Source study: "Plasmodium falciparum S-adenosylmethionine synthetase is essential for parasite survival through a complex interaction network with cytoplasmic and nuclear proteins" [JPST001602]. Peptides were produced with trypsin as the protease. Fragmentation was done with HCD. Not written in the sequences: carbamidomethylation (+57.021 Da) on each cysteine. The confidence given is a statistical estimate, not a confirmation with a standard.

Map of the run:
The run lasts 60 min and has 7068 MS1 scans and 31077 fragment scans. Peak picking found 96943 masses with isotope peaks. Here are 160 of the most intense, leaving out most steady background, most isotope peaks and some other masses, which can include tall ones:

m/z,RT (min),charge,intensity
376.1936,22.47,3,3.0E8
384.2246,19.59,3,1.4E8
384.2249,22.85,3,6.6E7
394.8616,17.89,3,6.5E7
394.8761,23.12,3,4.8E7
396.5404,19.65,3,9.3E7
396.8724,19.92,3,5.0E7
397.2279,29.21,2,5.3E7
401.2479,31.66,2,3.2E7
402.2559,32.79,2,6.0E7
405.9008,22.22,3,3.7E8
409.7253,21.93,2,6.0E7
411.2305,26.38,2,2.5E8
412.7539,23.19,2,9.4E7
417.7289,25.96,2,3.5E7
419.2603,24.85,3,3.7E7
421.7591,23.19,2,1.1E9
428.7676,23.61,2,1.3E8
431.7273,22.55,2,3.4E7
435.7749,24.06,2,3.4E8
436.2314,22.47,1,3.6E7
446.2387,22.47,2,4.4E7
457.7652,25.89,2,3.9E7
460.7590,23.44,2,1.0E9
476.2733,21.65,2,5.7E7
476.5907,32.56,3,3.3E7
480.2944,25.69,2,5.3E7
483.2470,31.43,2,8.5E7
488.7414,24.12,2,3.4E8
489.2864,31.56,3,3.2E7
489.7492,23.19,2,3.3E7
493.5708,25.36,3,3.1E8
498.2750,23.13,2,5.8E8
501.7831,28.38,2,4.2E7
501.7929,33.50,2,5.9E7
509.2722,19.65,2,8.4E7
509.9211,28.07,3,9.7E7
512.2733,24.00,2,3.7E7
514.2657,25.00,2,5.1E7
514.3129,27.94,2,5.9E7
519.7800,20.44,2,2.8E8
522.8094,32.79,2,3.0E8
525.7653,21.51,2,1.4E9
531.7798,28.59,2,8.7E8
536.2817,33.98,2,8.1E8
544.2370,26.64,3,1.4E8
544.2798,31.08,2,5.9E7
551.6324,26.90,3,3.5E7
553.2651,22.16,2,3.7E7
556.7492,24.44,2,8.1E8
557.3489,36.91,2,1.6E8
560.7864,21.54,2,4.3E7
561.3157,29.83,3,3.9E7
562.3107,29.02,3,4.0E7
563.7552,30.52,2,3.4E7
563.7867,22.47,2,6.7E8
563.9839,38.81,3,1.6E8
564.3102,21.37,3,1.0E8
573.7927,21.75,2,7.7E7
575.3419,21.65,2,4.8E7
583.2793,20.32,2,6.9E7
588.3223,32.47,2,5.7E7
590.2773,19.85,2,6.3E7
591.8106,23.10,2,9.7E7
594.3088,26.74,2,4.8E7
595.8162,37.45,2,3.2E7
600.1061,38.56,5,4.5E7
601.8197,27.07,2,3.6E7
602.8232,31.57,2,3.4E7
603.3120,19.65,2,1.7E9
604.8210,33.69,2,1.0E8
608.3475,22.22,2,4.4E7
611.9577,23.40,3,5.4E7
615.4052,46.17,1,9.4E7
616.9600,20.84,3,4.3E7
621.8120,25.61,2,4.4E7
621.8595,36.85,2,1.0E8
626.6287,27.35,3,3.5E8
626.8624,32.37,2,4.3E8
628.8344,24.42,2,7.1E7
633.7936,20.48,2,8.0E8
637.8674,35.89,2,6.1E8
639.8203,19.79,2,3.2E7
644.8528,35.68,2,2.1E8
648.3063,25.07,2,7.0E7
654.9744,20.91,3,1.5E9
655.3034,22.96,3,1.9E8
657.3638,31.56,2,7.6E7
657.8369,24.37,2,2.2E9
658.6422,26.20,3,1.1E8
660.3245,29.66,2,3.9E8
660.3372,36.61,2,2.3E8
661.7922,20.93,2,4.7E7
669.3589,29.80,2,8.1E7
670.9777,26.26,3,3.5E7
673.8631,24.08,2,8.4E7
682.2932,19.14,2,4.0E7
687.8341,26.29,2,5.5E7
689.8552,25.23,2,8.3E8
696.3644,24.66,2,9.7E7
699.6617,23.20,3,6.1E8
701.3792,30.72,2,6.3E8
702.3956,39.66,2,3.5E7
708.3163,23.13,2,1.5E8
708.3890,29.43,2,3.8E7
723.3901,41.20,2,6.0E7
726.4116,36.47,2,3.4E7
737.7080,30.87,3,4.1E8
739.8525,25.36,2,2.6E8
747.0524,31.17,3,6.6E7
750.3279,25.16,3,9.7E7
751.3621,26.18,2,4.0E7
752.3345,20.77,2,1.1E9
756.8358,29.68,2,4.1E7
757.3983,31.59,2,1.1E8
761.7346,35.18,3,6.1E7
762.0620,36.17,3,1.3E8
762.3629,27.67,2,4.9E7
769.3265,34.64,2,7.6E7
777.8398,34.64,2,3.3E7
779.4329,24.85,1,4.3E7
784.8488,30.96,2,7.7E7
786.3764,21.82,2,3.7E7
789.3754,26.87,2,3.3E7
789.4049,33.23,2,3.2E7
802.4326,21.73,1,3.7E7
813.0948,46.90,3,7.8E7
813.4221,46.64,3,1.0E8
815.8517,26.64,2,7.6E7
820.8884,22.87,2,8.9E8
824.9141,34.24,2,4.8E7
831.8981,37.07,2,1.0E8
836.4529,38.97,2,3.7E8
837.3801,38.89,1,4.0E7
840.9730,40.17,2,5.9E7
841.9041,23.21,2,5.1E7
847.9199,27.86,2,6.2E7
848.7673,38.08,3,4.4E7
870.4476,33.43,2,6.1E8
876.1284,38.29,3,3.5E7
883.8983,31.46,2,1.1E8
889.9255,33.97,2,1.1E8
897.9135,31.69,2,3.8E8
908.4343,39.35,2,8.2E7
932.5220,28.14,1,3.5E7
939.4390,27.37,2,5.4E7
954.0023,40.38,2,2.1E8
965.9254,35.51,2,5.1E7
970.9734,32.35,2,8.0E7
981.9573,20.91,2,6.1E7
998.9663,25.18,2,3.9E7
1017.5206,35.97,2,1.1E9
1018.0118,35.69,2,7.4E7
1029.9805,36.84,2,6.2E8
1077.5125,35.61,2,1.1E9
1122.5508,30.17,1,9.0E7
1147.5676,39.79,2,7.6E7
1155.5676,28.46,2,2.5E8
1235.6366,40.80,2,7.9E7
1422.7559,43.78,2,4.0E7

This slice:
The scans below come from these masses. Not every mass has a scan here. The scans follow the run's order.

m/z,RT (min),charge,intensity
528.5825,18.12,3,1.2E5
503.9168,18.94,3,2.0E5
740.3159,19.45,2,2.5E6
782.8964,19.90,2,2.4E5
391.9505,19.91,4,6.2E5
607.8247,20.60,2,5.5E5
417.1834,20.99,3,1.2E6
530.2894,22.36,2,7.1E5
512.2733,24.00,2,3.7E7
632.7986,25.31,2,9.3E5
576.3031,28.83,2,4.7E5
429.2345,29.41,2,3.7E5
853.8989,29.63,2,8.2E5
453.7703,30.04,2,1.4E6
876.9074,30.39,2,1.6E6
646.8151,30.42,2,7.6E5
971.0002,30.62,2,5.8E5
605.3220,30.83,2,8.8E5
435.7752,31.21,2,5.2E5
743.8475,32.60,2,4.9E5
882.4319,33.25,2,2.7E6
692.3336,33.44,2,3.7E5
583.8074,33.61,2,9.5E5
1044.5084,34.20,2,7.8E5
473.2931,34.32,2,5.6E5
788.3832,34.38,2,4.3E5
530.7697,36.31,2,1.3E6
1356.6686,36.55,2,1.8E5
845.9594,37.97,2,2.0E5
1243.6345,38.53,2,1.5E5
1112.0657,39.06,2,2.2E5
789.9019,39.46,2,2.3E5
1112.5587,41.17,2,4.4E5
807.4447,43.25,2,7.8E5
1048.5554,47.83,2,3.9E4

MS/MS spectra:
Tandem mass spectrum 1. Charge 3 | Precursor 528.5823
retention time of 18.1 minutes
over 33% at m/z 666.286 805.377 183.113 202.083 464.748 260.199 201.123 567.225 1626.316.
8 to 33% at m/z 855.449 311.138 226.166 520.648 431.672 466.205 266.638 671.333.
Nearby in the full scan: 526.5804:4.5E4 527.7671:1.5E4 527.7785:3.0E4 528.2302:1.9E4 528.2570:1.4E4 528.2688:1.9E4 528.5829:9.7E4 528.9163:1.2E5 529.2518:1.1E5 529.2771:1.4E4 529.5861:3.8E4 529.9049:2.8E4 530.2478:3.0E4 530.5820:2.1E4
Identified fragments: 260.199: y_2 +LK, 805.377: y_7, 567.225: b_5, 666.286: b_6 +V
Best hit: GEHENVINSNDDLK (90%)

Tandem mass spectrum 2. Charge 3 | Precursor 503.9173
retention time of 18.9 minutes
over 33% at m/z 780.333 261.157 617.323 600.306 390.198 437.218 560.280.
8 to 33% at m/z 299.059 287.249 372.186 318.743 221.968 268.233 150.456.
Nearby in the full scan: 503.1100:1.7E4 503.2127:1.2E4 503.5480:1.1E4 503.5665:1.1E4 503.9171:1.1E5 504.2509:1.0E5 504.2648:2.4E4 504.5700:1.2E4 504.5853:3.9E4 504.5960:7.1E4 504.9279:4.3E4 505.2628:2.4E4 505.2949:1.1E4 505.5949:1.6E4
Identified fragments: 261.157: y_2 +NK, 390.198: y_3 +E, 617.323: y_5 +NL, 437.218: b_4, 780.333: b_7 +NDN, 372.186: y_3-H2O, 600.306: y_5-NH3
Best hit: GELHNDNINLENK (90%)

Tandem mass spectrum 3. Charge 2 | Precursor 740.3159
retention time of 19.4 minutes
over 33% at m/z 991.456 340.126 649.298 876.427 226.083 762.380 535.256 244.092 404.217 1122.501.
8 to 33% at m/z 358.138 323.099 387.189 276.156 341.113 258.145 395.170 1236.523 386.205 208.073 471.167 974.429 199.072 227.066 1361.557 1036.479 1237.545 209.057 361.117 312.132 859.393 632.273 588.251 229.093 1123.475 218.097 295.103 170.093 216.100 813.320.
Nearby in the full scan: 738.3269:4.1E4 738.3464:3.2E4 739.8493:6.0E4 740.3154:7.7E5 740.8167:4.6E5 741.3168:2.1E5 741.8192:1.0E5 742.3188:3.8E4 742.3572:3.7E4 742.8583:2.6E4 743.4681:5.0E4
Identified fragments: 276.156: y_2 +EK, 404.217: y_3 +Q, 535.256: y_4 +M, 649.298: y_5 +N, 762.380: y_6 +I, 876.427: y_7 +N, 991.456: y_8 +D, 1122.501: y_9 +M, 1236.523: y_10 +N, 244.092: b_2 +EN, 358.138: b_3 +N, 258.145: y_2-H2O, 386.205: y_3-H2O, 387.189: y_3-NH3, 632.273: y_5-NH3, 859.393: y_7-NH3, 974.429: y_8-NH3, 226.083: b_2-H2O, 227.066: b_2-NH3, 340.126: b_3-H2O, 341.113: b_3-NH3, 471.167: b_4-H2O, 813.320: b_7-H2O, 216.100: a_2, 229.093: NN internal, 361.117: NMD internal
Best hit: ENNMDNINMQEK (99%)

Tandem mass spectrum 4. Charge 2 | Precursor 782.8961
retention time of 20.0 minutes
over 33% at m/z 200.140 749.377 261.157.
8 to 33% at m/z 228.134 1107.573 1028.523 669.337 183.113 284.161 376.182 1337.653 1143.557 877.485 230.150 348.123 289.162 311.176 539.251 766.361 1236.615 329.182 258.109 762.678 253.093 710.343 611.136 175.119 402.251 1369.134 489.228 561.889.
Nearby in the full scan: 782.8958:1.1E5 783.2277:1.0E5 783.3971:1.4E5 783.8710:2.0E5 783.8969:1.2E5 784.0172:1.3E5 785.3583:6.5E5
Identified fragments: 261.157: y_2 +NK, 376.182: y_3 +D, 539.251: y_4 +Y, 749.377: y_6 +PI, 877.485: y_7 +K, 1107.573: y_9 +ET, 1236.615: y_10 +E, 1337.653: y_11 +T, 669.337: y_11(2+), 228.134: b_2 +NL, 329.182: b_3 +T, 311.176: b_3-H2O, 200.140: a_2, 230.150: TK internal
Best hit: NLTEETKPIYDNK (99%)

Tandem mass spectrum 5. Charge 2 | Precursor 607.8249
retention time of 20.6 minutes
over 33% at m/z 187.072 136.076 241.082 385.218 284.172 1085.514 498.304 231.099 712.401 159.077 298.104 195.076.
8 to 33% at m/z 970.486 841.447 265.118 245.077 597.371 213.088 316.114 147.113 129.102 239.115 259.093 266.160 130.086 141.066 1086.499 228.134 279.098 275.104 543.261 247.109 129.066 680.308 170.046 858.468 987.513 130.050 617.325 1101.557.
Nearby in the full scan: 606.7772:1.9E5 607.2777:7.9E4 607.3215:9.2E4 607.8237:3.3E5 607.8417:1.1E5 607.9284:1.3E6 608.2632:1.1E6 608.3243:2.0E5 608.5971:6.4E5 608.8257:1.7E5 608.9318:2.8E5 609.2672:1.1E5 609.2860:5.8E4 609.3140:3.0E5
Identified fragments: 147.113: y_1 +K, 617.325: y_5, 858.468: y_7 +LQ, 987.513: y_8 +E, 1101.557: y_9 +N, 228.134: b_2 +IN, 129.102: y_1-H2O, 130.086: y_1-NH3, 841.447: y_7-NH3, 970.486: y_8-NH3
Best hit: INELQNNLEK (98%)
Probable second peptide in the scan: EEGEEYDEEDVITHK, charge 3, m/z 607.93; its peaks: 259.093: b_2, 284.172: y_2, 316.114: b_3, 385.218: y_3, 498.304: y_4, 597.371: y_5, 712.401: y_6, 1085.514: y_9

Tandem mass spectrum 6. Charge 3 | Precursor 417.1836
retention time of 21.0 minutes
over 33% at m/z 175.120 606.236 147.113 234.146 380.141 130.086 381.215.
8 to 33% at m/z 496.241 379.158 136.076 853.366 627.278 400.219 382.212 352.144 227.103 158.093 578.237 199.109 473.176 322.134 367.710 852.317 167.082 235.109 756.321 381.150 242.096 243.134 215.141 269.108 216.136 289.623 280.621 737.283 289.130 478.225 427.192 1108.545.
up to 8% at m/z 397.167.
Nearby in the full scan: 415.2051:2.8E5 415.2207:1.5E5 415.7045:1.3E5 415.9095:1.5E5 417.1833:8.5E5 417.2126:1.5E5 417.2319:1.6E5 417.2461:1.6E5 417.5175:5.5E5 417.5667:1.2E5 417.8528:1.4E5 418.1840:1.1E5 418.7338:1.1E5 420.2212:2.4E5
Identified fragments: 147.113: y_1 +K, 234.146: y_2 +S, 381.215: y_3 +F, 496.241: y_4 +D, 627.278: y_5 +M, 756.321: y_6 +E, 853.366: y_7 +P, 427.192: y_7(2+), 397.167: b_3 +QMH, 130.086: y_1-NH3, 216.136: y_2-H2O, 478.225: y_4-H2O, 242.096: b_2-H2O, 379.158: b_3-H2O, 380.141: b_3-NH3, 606.236: b_5-NH3, 737.283: b_6-NH3, 852.317: b_7-NH3, 199.109: PE-CO internal, 227.103: PE internal, 235.109: FS internal, 269.108: MH internal
Best hit: QMHPEMDFSK (99%)

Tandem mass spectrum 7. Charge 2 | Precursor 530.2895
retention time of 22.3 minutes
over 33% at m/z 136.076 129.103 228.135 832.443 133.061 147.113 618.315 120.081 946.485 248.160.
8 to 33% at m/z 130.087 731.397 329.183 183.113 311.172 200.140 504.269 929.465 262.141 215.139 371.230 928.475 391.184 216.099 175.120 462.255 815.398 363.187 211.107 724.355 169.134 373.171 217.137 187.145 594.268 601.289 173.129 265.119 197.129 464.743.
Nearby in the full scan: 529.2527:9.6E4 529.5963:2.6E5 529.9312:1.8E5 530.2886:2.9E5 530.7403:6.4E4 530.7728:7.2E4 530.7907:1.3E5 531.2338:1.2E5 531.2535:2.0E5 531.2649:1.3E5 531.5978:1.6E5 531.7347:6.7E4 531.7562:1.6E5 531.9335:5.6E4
Identified fragments: 147.113: y_1 +K, 262.141: y_2 +D, 391.184: y_3 +E, 504.269: y_4 +I, 618.315: y_5 +N, 731.397: y_6 +I, 832.443: y_7 +T, 946.485: y_8 +N, 228.135: b_2 +IN, 329.183: b_3 +T, 129.103: y_1-H2O, 130.087: y_1-NH3, 373.171: y_3-H2O, 601.289: y_5-NH3, 928.475: y_8-H2O, 929.465: y_8-NH3, 464.743: y_8-H2O(2+), 211.107: b_2-NH3, 311.172: b_3-H2O, 200.140: a_2, 187.145: TI-CO internal, 197.129: TI-H2O internal, 215.139: TI internal, 216.099: NT internal
Best hit: INTINIEDK (99%)

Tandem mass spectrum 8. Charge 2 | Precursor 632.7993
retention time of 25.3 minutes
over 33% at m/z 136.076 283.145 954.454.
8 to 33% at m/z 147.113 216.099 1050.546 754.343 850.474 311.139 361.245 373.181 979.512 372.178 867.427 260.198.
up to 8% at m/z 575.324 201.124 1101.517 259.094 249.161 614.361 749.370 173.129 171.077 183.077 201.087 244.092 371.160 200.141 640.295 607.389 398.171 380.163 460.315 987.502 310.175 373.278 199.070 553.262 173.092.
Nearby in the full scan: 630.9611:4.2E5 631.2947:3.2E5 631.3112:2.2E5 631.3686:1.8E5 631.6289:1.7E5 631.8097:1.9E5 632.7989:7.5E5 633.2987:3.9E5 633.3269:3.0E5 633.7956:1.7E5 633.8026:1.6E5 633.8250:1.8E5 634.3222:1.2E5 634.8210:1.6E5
Identified fragments: 147.113: y_1 +K, 310.175: y_2 +Y, 553.262: y_4 +NE, 640.295: y_5 +S, 754.343: y_6 +N, 867.427: y_7 +L, 954.454: y_8 +S, 1101.517: y_9 +F, 311.139: b_2 +YF, 398.171: b_3 +S, 380.163: b_3-H2O, 283.145: a_2, 173.129: SL-CO internal, 201.124: SL internal, 244.092: NE internal, 136.076: immonium Y
Best hit: YFSLNSNEYK (99%)
Probable second peptide in the scan: TNAENEFVTIK, charge 2, m/z 633.32; its peaks: 216.099: b_2, 260.198: y_2, 361.245: y_3, 460.315: y_4, 979.512: y_8, 1050.546: y_9

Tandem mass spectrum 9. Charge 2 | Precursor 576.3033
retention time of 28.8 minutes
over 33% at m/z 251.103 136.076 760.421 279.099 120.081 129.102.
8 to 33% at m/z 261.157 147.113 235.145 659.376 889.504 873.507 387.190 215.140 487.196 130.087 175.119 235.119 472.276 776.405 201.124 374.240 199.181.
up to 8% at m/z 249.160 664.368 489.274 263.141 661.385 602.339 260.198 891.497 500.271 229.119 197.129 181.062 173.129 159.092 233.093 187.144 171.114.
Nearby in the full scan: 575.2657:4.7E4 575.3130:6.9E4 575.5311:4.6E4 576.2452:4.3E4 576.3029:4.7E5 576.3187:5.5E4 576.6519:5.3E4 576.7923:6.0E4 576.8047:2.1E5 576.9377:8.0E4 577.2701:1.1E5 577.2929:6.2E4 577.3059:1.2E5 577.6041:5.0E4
Identified fragments: 147.113: y_1 +K, 261.157: y_2 +N, 374.240: y_3 +I, 489.274: y_4 +D, 659.376: y_6 +GL, 760.421: y_7 +T, 873.507: y_8 +I, 279.099: b_2 +DY, 129.102: y_1-H2O, 130.087: y_1-NH3, 251.103: a_2, 171.114: GL internal, 187.144: IT-CO internal, 197.129: IT-H2O internal, 201.124: LD-CO internal, 215.140: IT internal, 229.119: LD internal, 387.190: TGLD internal, 136.076: immonium Y
Best hit: DYITGLDINK (99%)

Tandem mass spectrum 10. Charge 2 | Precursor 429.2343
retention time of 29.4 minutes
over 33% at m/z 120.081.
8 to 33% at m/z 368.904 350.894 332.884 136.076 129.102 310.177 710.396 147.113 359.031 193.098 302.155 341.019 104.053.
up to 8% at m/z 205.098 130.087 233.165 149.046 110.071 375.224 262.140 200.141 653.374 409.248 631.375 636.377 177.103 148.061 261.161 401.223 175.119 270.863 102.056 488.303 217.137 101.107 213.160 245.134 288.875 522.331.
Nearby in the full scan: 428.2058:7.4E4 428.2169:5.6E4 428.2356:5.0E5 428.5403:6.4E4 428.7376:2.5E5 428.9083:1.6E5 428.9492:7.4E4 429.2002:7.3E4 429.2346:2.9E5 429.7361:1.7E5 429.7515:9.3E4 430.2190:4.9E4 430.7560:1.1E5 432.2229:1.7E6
Identified fragments: 147.113: y_1 +K, 310.177: y_2 +Y, 409.248: y_3 +V, 522.331: y_4 +L, 653.374: y_5 +M, 710.396: y_6 +G, 205.098: b_2 +FG, 129.102: y_1-H2O, 130.087: y_1-NH3, 177.103: a_2, 213.160: LV internal, 217.137: ML-CO internal, 245.134: ML internal, 302.155: GML internal, 401.223: GMLV internal, 101.107: immonium K, 104.053: immonium M, 120.081: immonium F, 136.076: immonium Y
Best hit: FGMLVYK (99%)

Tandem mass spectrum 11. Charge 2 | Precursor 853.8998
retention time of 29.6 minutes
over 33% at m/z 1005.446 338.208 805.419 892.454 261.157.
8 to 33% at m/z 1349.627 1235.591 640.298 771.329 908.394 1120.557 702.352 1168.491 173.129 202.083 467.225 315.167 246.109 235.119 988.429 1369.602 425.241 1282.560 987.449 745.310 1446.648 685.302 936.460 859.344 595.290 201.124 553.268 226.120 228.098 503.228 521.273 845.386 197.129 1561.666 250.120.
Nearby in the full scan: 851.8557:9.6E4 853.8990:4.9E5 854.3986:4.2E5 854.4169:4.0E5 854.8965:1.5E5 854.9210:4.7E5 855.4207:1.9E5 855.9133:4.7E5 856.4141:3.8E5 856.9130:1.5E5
Identified fragments: 261.157: y_2 +NK, 553.268: y_4 +YE, 640.298: y_5 +S, 771.329: y_6 +M, 908.394: y_7 +H, 1005.446: y_8 +P, 503.228: y_8(2+), 1168.491: y_9 +Y, 1282.560: y_10 +N, 1369.602: y_11 +S, 685.302: y_11(2+), 338.208: b_3 +(pyro)-QIL, 425.241: b_4 +S, 702.352: b_6 +NY, 936.460: b_8 +PH, 1446.648: b_12, 987.449: y_8-H2O, 988.429: y_8-NH3, 521.273: b_5-H2O, 197.129: a_2, 845.386: p-NH3(2+), 173.129: LS-CO internal, 201.124: LS internal, 202.083: SN internal, 235.119: PH internal, 315.167: LSN internal
Best hit: (pyro)-QILSNYPHMSYENK (99%)

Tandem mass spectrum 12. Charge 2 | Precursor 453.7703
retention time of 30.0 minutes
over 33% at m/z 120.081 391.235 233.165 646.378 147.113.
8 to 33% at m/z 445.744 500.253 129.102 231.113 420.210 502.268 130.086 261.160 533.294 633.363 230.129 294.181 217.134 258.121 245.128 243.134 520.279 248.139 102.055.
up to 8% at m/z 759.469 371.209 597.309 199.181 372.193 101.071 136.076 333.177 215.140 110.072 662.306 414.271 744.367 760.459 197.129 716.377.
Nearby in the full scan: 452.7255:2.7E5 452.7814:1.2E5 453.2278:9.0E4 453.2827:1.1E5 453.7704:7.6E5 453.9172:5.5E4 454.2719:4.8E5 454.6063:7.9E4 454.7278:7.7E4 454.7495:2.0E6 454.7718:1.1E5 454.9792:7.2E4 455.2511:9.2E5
Identified fragments: 147.113: y_1 +K, 333.177: y_3 +GE, 420.210: y_4 +S, 533.294: y_5 +I, 646.378: y_6 +L, 759.469: y_7 +L, 261.160: b_2 +FL, 129.102: y_1-H2O, 130.086: y_1-NH3, 233.165: a_2, 102.055: immonium E, 120.081: immonium F
Best hit: FLLISGEK (99%)

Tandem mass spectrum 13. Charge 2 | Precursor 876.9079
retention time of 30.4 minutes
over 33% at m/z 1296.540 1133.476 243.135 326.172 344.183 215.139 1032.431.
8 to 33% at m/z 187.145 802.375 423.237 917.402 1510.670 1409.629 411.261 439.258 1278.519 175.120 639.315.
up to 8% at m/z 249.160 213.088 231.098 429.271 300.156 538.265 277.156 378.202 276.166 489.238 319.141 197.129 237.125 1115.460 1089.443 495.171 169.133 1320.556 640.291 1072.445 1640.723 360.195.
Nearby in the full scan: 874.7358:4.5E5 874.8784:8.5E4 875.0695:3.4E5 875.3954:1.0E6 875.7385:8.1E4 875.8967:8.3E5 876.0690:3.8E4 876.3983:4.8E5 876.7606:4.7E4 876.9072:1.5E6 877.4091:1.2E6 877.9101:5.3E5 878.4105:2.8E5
Identified fragments: 175.120: y_1 +R, 276.166: y_2 +T, 423.237: y_3 +F, 538.265: y_4 +D, 639.315: y_5 +T, 802.375: y_6 +Y, 917.402: y_7 +D, 1032.431: y_8 +D, 1133.476: y_9 +T, 1296.540: y_10 +Y, 1409.629: y_11 +I, 1510.670: y_12 +T, 243.135: b_2 +IE, 344.183: b_3 +T, 1115.460: y_9-H2O, 326.172: b_3-H2O, 439.258: b_4-H2O, 215.139: a_2, 213.088: ET-H2O internal, 231.098: ET internal, 249.160: IY-CO internal, 277.156: IY internal, 360.195: TIY-H2O internal, 378.202: TIY internal, 495.171: YTDD internal
Best hit: IETIYTDDYTDFTR (99%)

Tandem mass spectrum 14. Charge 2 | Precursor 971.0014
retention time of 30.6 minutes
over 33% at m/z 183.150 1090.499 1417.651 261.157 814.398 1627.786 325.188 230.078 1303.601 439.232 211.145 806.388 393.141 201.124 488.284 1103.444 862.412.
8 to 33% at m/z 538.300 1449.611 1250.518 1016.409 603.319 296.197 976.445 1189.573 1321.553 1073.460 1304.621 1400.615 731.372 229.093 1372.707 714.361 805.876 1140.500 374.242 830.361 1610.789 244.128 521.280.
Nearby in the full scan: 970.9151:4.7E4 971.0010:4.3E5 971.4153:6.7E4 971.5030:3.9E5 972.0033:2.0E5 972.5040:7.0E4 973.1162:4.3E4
Identified fragments: 261.157: y_2 +NK, 374.242: y_3 +I, 488.284: y_4 +N, 603.319: y_5 +D, 731.372: y_6 +Q, 862.412: y_7 +M, 976.445: y_8 +N, 1090.499: y_9 +N, 1189.573: y_10 +V, 1303.601: y_11 +N, 1417.651: y_12 +N, 1627.786: y_14 +PI, 814.398: y_14(2+), 201.124: b_2 +LS, 244.128: y_2-NH3, 1073.460: y_9-NH3, 1400.615: y_12-NH3, 805.876: y_14-NH3(2+), 296.197: b_3-H2O, 183.150: IP-CO internal, 211.145: IP internal, 229.093: NN internal, 230.078: DN internal, 325.188: PIN internal, 439.232: PINN internal, 538.300: PINNV internal
Best hit: LSIPINNVNNMQDNINK (99%)

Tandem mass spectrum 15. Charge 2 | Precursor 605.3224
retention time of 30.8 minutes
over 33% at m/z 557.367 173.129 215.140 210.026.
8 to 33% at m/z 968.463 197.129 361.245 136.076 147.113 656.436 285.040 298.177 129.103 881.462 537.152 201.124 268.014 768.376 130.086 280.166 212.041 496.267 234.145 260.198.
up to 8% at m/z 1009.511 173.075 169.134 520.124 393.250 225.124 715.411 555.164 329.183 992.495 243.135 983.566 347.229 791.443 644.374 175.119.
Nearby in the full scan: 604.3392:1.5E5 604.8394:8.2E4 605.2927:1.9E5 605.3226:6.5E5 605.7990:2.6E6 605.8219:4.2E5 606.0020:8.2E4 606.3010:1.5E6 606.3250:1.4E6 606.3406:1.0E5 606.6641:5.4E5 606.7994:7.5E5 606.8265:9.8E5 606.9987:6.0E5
Identified fragments: 147.113: y_1 +K, 234.145: y_2 +S, 347.229: y_3 +L, 768.376: y_6 +EEY, 881.462: y_7 +L, 1009.511: y_8 +Q, 201.124: b_2 +SL, 329.183: b_3 +Q, 129.103: y_1-H2O, 130.086: y_1-NH3, 992.495: y_8-NH3, 173.129: a_2, 136.076: immonium Y
Best hit: SLQLEEYLSK (99%)

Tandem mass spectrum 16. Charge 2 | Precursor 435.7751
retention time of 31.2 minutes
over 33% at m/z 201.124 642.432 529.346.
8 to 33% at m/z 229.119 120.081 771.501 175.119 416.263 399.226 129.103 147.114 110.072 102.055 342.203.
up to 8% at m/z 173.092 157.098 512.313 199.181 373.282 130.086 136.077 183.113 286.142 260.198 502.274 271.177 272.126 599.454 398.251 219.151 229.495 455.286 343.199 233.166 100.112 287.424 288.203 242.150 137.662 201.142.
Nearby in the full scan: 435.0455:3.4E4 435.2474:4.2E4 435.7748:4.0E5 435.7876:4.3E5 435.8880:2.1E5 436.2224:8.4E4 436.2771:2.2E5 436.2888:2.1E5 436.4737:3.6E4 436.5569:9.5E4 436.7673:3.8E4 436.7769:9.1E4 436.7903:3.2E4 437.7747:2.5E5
Identified fragments: 175.119: y_1 +R, 288.203: y_2 +I, 416.263: y_3 +Q, 529.346: y_4 +L, 642.432: y_5 +I, 229.119: b_2 +DI, 342.203: b_3 +I, 455.286: b_4 +L, 271.177: y_2-NH3, 398.251: y_3-H2O, 512.313: y_4-NH3, 201.124: a_2, 242.150: LQ internal
Best hit: DIILQIR (90%); alternatively DIILQLR (5%)
Leucine and isoleucine cannot be told apart here.

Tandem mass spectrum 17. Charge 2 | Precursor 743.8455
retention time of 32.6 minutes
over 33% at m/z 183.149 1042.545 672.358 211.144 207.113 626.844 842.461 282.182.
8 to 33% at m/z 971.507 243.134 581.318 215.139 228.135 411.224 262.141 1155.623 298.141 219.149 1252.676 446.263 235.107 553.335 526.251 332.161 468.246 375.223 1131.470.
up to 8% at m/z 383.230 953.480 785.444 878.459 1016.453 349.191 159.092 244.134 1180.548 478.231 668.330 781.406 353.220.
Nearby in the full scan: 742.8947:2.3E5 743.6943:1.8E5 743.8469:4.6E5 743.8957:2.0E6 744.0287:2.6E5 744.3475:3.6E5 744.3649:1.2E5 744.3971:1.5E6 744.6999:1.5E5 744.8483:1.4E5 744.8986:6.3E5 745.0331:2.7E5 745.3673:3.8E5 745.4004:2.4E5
Identified fragments: 349.191: y_3 +AMK, 478.231: y_4 +E, 1131.470: y_9, 243.134: b_2 +LE, 332.161: y_3-NH3, 1180.548: y_10-CH4SO, 215.139: a_2
Best hit: LELDYM(ox)DIEAMK (90%)
Probable second peptide in the scan: AYPLAEGLPEAIDK, charge 2, m/z 743.89; its peaks: 235.107: b_2, 262.141: y_2, 375.223: y_3, 446.263: y_4, 672.358: y_6, 785.444: y_7, 842.461: y_8, 971.507: y_9, 1042.545: y_10, 1155.623: y_11, 1252.676: y_12

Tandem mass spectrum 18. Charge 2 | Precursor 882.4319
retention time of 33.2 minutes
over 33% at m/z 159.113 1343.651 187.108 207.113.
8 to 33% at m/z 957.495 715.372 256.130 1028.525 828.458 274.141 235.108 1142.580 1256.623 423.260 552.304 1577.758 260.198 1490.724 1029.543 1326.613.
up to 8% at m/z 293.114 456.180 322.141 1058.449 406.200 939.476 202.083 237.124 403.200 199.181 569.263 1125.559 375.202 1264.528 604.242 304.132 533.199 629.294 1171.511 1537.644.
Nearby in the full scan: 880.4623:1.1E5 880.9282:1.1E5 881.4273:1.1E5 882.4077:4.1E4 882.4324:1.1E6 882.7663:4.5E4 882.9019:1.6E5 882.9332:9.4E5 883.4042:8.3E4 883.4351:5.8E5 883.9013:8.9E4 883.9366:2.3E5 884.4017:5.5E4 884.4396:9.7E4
Identified fragments: 260.198: y_2 +IK, 423.260: y_3 +Y, 552.304: y_4 +E, 715.372: y_5 +Y, 828.458: y_6 +L, 957.495: y_7 +E, 1028.525: y_8 +A, 1142.580: y_9 +N, 1256.623: y_10 +N, 1343.651: y_11 +S, 1490.724: y_12 +F, 1577.758: y_13 +S, 187.108: b_2 +SV, 274.141: b_3 +S, 939.476: y_7-H2O, 1125.559: y_9-NH3, 1326.613: y_11-NH3, 256.130: b_3-H2O, 403.200: b_4-H2O, 159.113: a_2, 202.083: SN internal, 207.113: SF-CO internal, 235.108: SF internal, 293.114: YE internal, 304.132: SFS-H2O internal, 322.141: SFS internal, 406.200: ELY internal, 456.180: YEY internal, 569.263: LYEY internal
Best hit: SVSFSNNAELYEYIK (99%)

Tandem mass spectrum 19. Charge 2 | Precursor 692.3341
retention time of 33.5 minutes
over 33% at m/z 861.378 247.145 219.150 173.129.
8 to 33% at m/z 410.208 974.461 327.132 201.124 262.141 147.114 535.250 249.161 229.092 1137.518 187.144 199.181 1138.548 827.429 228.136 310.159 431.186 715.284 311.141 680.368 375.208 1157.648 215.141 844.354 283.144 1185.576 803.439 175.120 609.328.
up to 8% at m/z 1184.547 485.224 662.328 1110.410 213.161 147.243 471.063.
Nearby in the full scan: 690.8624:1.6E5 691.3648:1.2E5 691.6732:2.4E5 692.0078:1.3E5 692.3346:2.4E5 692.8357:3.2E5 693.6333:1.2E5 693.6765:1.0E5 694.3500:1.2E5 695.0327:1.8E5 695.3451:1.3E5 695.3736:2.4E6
Identified fragments: 147.114: y_1 +K, 262.141: y_2 +D, 535.250: y_4 +WS, 861.378: y_7 +PND, 974.461: y_8 +L, 1137.518: y_9 +Y, 247.145: b_2 +VF, 410.208: b_3 +Y, 844.354: y_7-NH3, 219.150: a_2, 283.144: FY-CO internal, 311.141: FY internal, 327.132: PND internal
Best hit: VFYLPNDWSDK (99%)

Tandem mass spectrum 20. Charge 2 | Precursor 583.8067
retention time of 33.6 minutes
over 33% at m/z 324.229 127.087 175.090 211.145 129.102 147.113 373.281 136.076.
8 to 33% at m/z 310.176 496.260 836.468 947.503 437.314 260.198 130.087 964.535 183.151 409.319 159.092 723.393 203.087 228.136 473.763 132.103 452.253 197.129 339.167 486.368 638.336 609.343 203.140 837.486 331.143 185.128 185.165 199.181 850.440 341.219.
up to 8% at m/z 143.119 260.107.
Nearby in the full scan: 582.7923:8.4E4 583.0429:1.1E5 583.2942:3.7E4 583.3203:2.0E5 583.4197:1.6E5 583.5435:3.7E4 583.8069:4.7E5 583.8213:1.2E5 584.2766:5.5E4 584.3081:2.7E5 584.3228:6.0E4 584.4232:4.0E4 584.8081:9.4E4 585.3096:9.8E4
Identified fragments: 147.113: y_1 +K, 310.176: y_2 +Y, 496.260: y_3 +W, 609.343: y_4 +L, 723.393: y_5 +N, 836.468: y_6 +L, 964.535: y_7 +Q, 203.087: b_2 +AM, 331.143: b_3 +Q, 129.102: y_1-H2O, 130.087: y_1-NH3, 947.503: y_7-NH3, 175.090: a_2, 341.219: LNL internal, 136.076: immonium Y, 159.092: immonium W
Best hit: AMQLNLWYK (99%)

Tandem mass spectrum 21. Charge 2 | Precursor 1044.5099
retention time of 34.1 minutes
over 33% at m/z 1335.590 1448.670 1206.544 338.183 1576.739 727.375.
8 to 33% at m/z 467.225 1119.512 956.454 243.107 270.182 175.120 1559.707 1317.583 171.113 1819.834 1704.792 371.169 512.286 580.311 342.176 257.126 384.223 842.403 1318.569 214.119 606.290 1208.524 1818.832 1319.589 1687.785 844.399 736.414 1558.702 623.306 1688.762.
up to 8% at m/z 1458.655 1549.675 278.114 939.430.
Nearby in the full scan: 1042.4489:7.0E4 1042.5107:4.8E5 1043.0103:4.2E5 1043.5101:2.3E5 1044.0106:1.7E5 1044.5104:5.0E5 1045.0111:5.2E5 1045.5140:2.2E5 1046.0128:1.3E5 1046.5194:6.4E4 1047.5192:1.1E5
Identified fragments: 175.120: y_1 +R, 338.183: y_2 +Y, 467.225: y_3 +E, 580.311: y_4 +I, 727.375: y_5 +F, 842.403: y_6 +D, 956.454: y_7 +N, 1119.512: y_8 +Y, 1206.544: y_9 +S, 1335.590: y_10 +E, 1448.670: y_11 +I, 1576.739: y_12 +Q, 1704.792: y_13 +Q, 1818.832: y_14 +N, 171.113: b_2 +GL, 270.182: b_3 +V, 384.223: b_4 +N, 512.286: b_5 +Q, 939.430: y_7-NH3, 1317.583: y_10-H2O, 1318.569: y_10-NH3, 1559.707: y_12-NH3, 214.119: VN internal, 243.107: NQ internal, 257.126: QQ internal, 278.114: YN internal, 342.176: VNQ internal, 371.169: NQQ internal, 1819.834: y_14 isotope
Best hit: GLVNQQIESYNDFIEYR (99%)

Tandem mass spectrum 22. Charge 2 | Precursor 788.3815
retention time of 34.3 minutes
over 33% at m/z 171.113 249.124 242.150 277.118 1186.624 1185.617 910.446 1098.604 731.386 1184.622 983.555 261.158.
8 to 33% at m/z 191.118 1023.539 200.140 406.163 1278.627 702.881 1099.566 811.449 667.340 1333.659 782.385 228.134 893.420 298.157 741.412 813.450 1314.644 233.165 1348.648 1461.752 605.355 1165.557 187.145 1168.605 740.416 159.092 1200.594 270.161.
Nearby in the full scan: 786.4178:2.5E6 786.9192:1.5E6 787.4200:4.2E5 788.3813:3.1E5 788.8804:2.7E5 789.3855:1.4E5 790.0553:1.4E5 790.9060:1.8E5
Identified fragments: 261.158: y_2 +NK, 782.385: y_6, 910.446: y_7 +Q, 1023.539: y_8 +I, 277.118: b_2 +FE, 406.163: b_3 +E, 893.420: y_7-NH3, 249.124: a_2
Best hit: FEEFIQMNIYNK (99%)

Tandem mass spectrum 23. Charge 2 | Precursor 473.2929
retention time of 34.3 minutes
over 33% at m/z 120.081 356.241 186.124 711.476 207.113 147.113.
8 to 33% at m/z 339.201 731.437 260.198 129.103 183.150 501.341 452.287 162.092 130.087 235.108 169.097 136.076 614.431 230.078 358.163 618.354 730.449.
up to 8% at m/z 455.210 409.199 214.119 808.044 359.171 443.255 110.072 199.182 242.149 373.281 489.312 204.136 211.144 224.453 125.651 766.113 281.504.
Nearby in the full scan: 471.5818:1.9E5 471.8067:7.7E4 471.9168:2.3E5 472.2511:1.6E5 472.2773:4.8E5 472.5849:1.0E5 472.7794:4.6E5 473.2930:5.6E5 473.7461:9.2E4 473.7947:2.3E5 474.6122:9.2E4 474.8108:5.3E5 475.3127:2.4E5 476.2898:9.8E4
Identified fragments: 147.113: y_1 +K, 260.198: y_2 +L, 373.281: y_3 +I, 501.341: y_4 +Q, 614.431: y_5 +I, 711.476: y_6 +P, 356.241: y_6(2+), 235.108: b_2 +FS, 129.103: y_1-H2O, 130.087: y_1-NH3, 207.113: a_2, 183.150: PI-CO internal, 211.144: PI internal, 242.149: IQ internal, 339.201: PIQ internal, 452.287: PIQI internal, 120.081: immonium F
Best hit: FSPIQILK (99%)

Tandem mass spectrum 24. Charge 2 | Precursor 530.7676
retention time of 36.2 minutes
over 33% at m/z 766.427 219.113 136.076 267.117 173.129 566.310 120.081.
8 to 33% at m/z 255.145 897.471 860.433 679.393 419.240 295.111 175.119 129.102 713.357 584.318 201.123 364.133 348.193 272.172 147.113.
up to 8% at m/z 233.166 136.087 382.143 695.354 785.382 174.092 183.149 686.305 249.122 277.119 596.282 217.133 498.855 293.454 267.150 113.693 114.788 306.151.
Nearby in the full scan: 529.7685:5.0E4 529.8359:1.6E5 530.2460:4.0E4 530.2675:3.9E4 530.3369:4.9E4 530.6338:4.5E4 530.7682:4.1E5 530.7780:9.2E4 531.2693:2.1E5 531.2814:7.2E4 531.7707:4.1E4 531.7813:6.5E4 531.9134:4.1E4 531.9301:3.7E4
Identified fragments: 175.119: y_1 +R, 272.172: y_2 +P, 419.240: y_3 +F, 566.310: y_4 +F, 679.393: y_5 +I, 766.427: y_6 +S, 897.471: y_7 +M, 295.111: b_2 +YM, 382.143: b_3 +S, 255.145: y_2-NH3, 364.133: b_3-H2O, 267.117: a_2, 173.129: SI-CO internal, 201.123: SI internal, 348.193: SIF internal, 120.081: immonium F, 136.076: immonium Y
Best hit: YMSIFFPR (99%)

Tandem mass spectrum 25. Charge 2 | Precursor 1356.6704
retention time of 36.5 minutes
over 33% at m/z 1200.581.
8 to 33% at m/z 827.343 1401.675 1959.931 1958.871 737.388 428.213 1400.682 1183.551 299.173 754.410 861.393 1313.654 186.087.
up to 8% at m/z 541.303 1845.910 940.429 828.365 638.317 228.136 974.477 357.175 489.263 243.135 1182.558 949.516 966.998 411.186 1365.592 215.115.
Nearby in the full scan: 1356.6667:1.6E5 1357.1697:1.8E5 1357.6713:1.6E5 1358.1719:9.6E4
Identified fragments: 489.263: y_4, 861.393: y_7 +NEE, 974.477: y_8 +I, 1200.581: y_10 +PE, 1313.654: y_11 +I, 1400.682: y_12 +S, 186.087: b_2 +AN, 299.173: b_3 +I, 428.213: b_4 +E, 541.303: b_5 +L, 754.410: b_7 +NV, 1182.558: y_10-H2O, 1183.551: y_10-NH3, 411.186: b_4-NH3, 638.317: b_6-NH3, 737.388: b_7-NH3, 243.135: IE internal, 357.175: NIE internal, 1401.675: y_12 isotope
Best hit: ANIELNVNTDDISIPEINEEDINK (90%)

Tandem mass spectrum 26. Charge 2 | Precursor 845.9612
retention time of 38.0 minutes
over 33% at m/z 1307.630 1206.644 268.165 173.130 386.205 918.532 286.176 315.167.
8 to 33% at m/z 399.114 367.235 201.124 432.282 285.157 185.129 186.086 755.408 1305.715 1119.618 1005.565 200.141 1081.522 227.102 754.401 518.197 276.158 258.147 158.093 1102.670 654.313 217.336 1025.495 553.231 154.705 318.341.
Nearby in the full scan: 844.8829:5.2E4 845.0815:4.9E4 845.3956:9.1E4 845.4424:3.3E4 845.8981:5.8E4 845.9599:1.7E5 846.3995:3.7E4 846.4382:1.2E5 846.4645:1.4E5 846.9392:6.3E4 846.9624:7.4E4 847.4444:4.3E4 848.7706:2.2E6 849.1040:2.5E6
Identified fragments: 432.282: y_4, 918.532: y_8, 1005.565: y_9 +S, 1119.618: y_10 +N, 1206.644: y_11 +S, 1305.715: y_12 +V, 201.124: b_2 +SI, 315.167: b_3 +N, 386.205: b_4 +A, 173.130: a_2, 258.147: AVS internal, 268.165: ALT-H2O internal, 285.157: NAV internal, 286.176: ALT internal
Best hit: SINAVSNSPFLEALTK (99%)

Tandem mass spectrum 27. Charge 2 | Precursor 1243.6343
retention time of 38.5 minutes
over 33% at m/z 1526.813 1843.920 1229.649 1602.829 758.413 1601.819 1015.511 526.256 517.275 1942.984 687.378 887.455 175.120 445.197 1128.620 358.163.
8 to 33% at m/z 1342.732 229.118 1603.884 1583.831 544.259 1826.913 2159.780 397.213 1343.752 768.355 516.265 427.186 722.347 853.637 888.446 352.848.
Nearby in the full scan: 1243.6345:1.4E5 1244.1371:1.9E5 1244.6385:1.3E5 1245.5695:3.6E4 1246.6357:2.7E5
Identified fragments: -
Best hit: unknown

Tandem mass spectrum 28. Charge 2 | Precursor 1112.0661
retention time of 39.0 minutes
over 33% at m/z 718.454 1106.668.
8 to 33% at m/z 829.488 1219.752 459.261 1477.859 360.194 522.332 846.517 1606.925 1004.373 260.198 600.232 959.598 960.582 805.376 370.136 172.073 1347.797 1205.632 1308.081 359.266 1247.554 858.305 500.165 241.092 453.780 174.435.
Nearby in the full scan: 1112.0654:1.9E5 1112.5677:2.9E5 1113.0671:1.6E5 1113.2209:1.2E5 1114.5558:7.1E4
Identified fragments: 260.198: y_2 +LK, 359.266: y_3 +V, 522.332: y_4 +Y, 718.454: y_6 +PV, 846.517: y_7 +Q, 959.598: y_8 +I, 1106.668: y_9 +F, 1219.752: y_10 +L, 172.073: b_2 +NG, 829.488: y_7-NH3, 241.092: b_3-H2O, 370.136: b_4-H2O, 500.165: b_5-NH3, 600.232: b_6-H2O, 360.194: PVY internal, 459.261: PVYV internal
Best hit: NGSEETEEQLFIQPVYVLK (99%)

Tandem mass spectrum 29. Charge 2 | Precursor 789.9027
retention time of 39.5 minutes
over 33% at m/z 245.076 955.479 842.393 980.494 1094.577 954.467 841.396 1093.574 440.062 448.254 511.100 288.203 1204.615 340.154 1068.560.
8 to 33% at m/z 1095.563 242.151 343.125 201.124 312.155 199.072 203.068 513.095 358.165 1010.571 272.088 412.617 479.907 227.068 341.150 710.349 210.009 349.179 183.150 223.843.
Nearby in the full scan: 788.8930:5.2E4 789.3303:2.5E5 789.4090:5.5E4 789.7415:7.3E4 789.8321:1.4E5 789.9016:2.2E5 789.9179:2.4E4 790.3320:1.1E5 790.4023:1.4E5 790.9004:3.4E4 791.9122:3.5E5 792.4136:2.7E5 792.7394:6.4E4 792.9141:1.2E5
Identified fragments: 980.494: y_8, 1093.574: y_9 +I, 245.076: b_2 +ED, 358.165: b_3 +I, 1204.615: y_10-NH3, 227.068: b_2-H2O, 340.154: b_3-H2O, 1094.577: y_9 isotope
Best hit: EDIQIDEFTDLIK (90%)

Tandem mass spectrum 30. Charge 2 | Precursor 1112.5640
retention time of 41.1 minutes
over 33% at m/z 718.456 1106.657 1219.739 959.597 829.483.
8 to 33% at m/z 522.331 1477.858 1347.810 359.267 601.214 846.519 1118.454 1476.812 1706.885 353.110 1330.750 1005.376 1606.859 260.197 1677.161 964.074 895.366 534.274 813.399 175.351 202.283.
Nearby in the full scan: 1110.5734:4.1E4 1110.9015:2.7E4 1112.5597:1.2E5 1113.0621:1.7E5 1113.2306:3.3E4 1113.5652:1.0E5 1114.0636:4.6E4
Against scan 28, the neutral mass is about 1.00 Da heavier. The peaks in common include scan 28's y_2, y_3, y_4, y_6, y_7, y_8, y_9 and y_10.
Identified fragments: 260.197: y_2 +LK, 359.267: y_3 +V, 522.331: y_4 +Y, 718.456: y_6 +PV, 846.519: y_7 +Q, 959.597: y_8 +I, 1106.657: y_9 +F, 1219.739: y_10 +L, 1347.810: y_11 +Q, 1005.376: b_9, 1118.454: b_10 +L, 829.483: y_7-NH3, 601.214: b_6-H2O
Best hit: N(deam)GSEETEEQLFIQPVYVLK (98%)

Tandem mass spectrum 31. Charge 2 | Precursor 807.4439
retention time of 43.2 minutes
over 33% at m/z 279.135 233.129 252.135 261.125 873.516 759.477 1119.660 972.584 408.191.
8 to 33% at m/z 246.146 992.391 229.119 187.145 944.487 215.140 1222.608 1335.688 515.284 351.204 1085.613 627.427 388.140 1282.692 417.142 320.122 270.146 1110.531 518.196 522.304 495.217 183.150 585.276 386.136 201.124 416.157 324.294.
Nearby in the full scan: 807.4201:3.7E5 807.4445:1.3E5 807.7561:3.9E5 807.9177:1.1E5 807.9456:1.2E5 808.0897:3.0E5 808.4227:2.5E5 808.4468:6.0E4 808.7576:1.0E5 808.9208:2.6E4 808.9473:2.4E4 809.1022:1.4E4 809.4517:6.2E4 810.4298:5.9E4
Identified fragments: 351.204: y_3 +GFK, 759.477: y_7, 873.516: y_8 +N, 972.584: y_9 +V, 1119.660: y_10 +F, 495.217: b_4, 408.191: PYF internal
Best hit: FSPYFVNPIVVGFK (90%)

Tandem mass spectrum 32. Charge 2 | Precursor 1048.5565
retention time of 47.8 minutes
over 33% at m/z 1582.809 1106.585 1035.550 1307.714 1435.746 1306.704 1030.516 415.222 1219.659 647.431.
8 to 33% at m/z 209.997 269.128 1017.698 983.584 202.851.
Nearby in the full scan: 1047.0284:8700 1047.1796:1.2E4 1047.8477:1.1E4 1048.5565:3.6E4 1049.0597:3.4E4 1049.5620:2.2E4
Identified fragments: 647.431: y_5, 1035.550: y_9, 1106.585: y_10 +A, 1219.659: y_11 +I, 1306.704: y_12 +S, 1435.746: y_13 +E, 1582.809: y_14 +F, 415.222: b_4, 1307.714: y_12 isotope
Best hit: ISVDVFESIADTGDIVLFR (90%)

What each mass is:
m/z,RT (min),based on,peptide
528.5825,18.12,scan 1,GEHENVINSNDDLK
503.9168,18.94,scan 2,GELHNDNINLENK
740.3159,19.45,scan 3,ENNMDNINMQEK
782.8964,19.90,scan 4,NLTEETKPIYDNK
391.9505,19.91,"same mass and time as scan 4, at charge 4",NLTEETKPIYDNK
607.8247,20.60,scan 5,INELQNNLEK
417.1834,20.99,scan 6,QMHPEMDFSK
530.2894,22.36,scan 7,INTINIEDK
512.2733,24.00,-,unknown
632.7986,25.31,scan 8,YFSLNSNEYK
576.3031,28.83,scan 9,DYITGLDINK
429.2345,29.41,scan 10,FGMLVYK
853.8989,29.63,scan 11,(pyro)-QILSNYPHMSYENK
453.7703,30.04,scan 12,FLLISGEK
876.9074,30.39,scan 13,IETIYTDDYTDFTR
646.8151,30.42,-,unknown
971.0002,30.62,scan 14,LSIPINNVNNMQDNINK
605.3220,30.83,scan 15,SLQLEEYLSK
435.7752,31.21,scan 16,DIILQIR
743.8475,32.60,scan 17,LELDYM(ox)DIEAMK
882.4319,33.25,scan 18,SVSFSNNAELYEYIK
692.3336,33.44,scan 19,VFYLPNDWSDK
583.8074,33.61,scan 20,AMQLNLWYK
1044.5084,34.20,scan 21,GLVNQQIESYNDFIEYR
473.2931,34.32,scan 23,FSPIQILK
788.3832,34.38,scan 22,FEEFIQMNIYNK
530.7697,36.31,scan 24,YMSIFFPR
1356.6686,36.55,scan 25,ANIELNVNTDDISIPEINEEDINK
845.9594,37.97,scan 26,SINAVSNSPFLEALTK
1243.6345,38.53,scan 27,unknown
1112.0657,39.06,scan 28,NGSEETEEQLFIQPVYVLK
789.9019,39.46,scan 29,EDIQIDEFTDLIK
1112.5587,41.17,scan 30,N(deam)GSEETEEQLFIQPVYVLK
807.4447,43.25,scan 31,FSPYFVNPIVVGFK
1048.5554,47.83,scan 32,ISVDVFESIADTGDIVLFR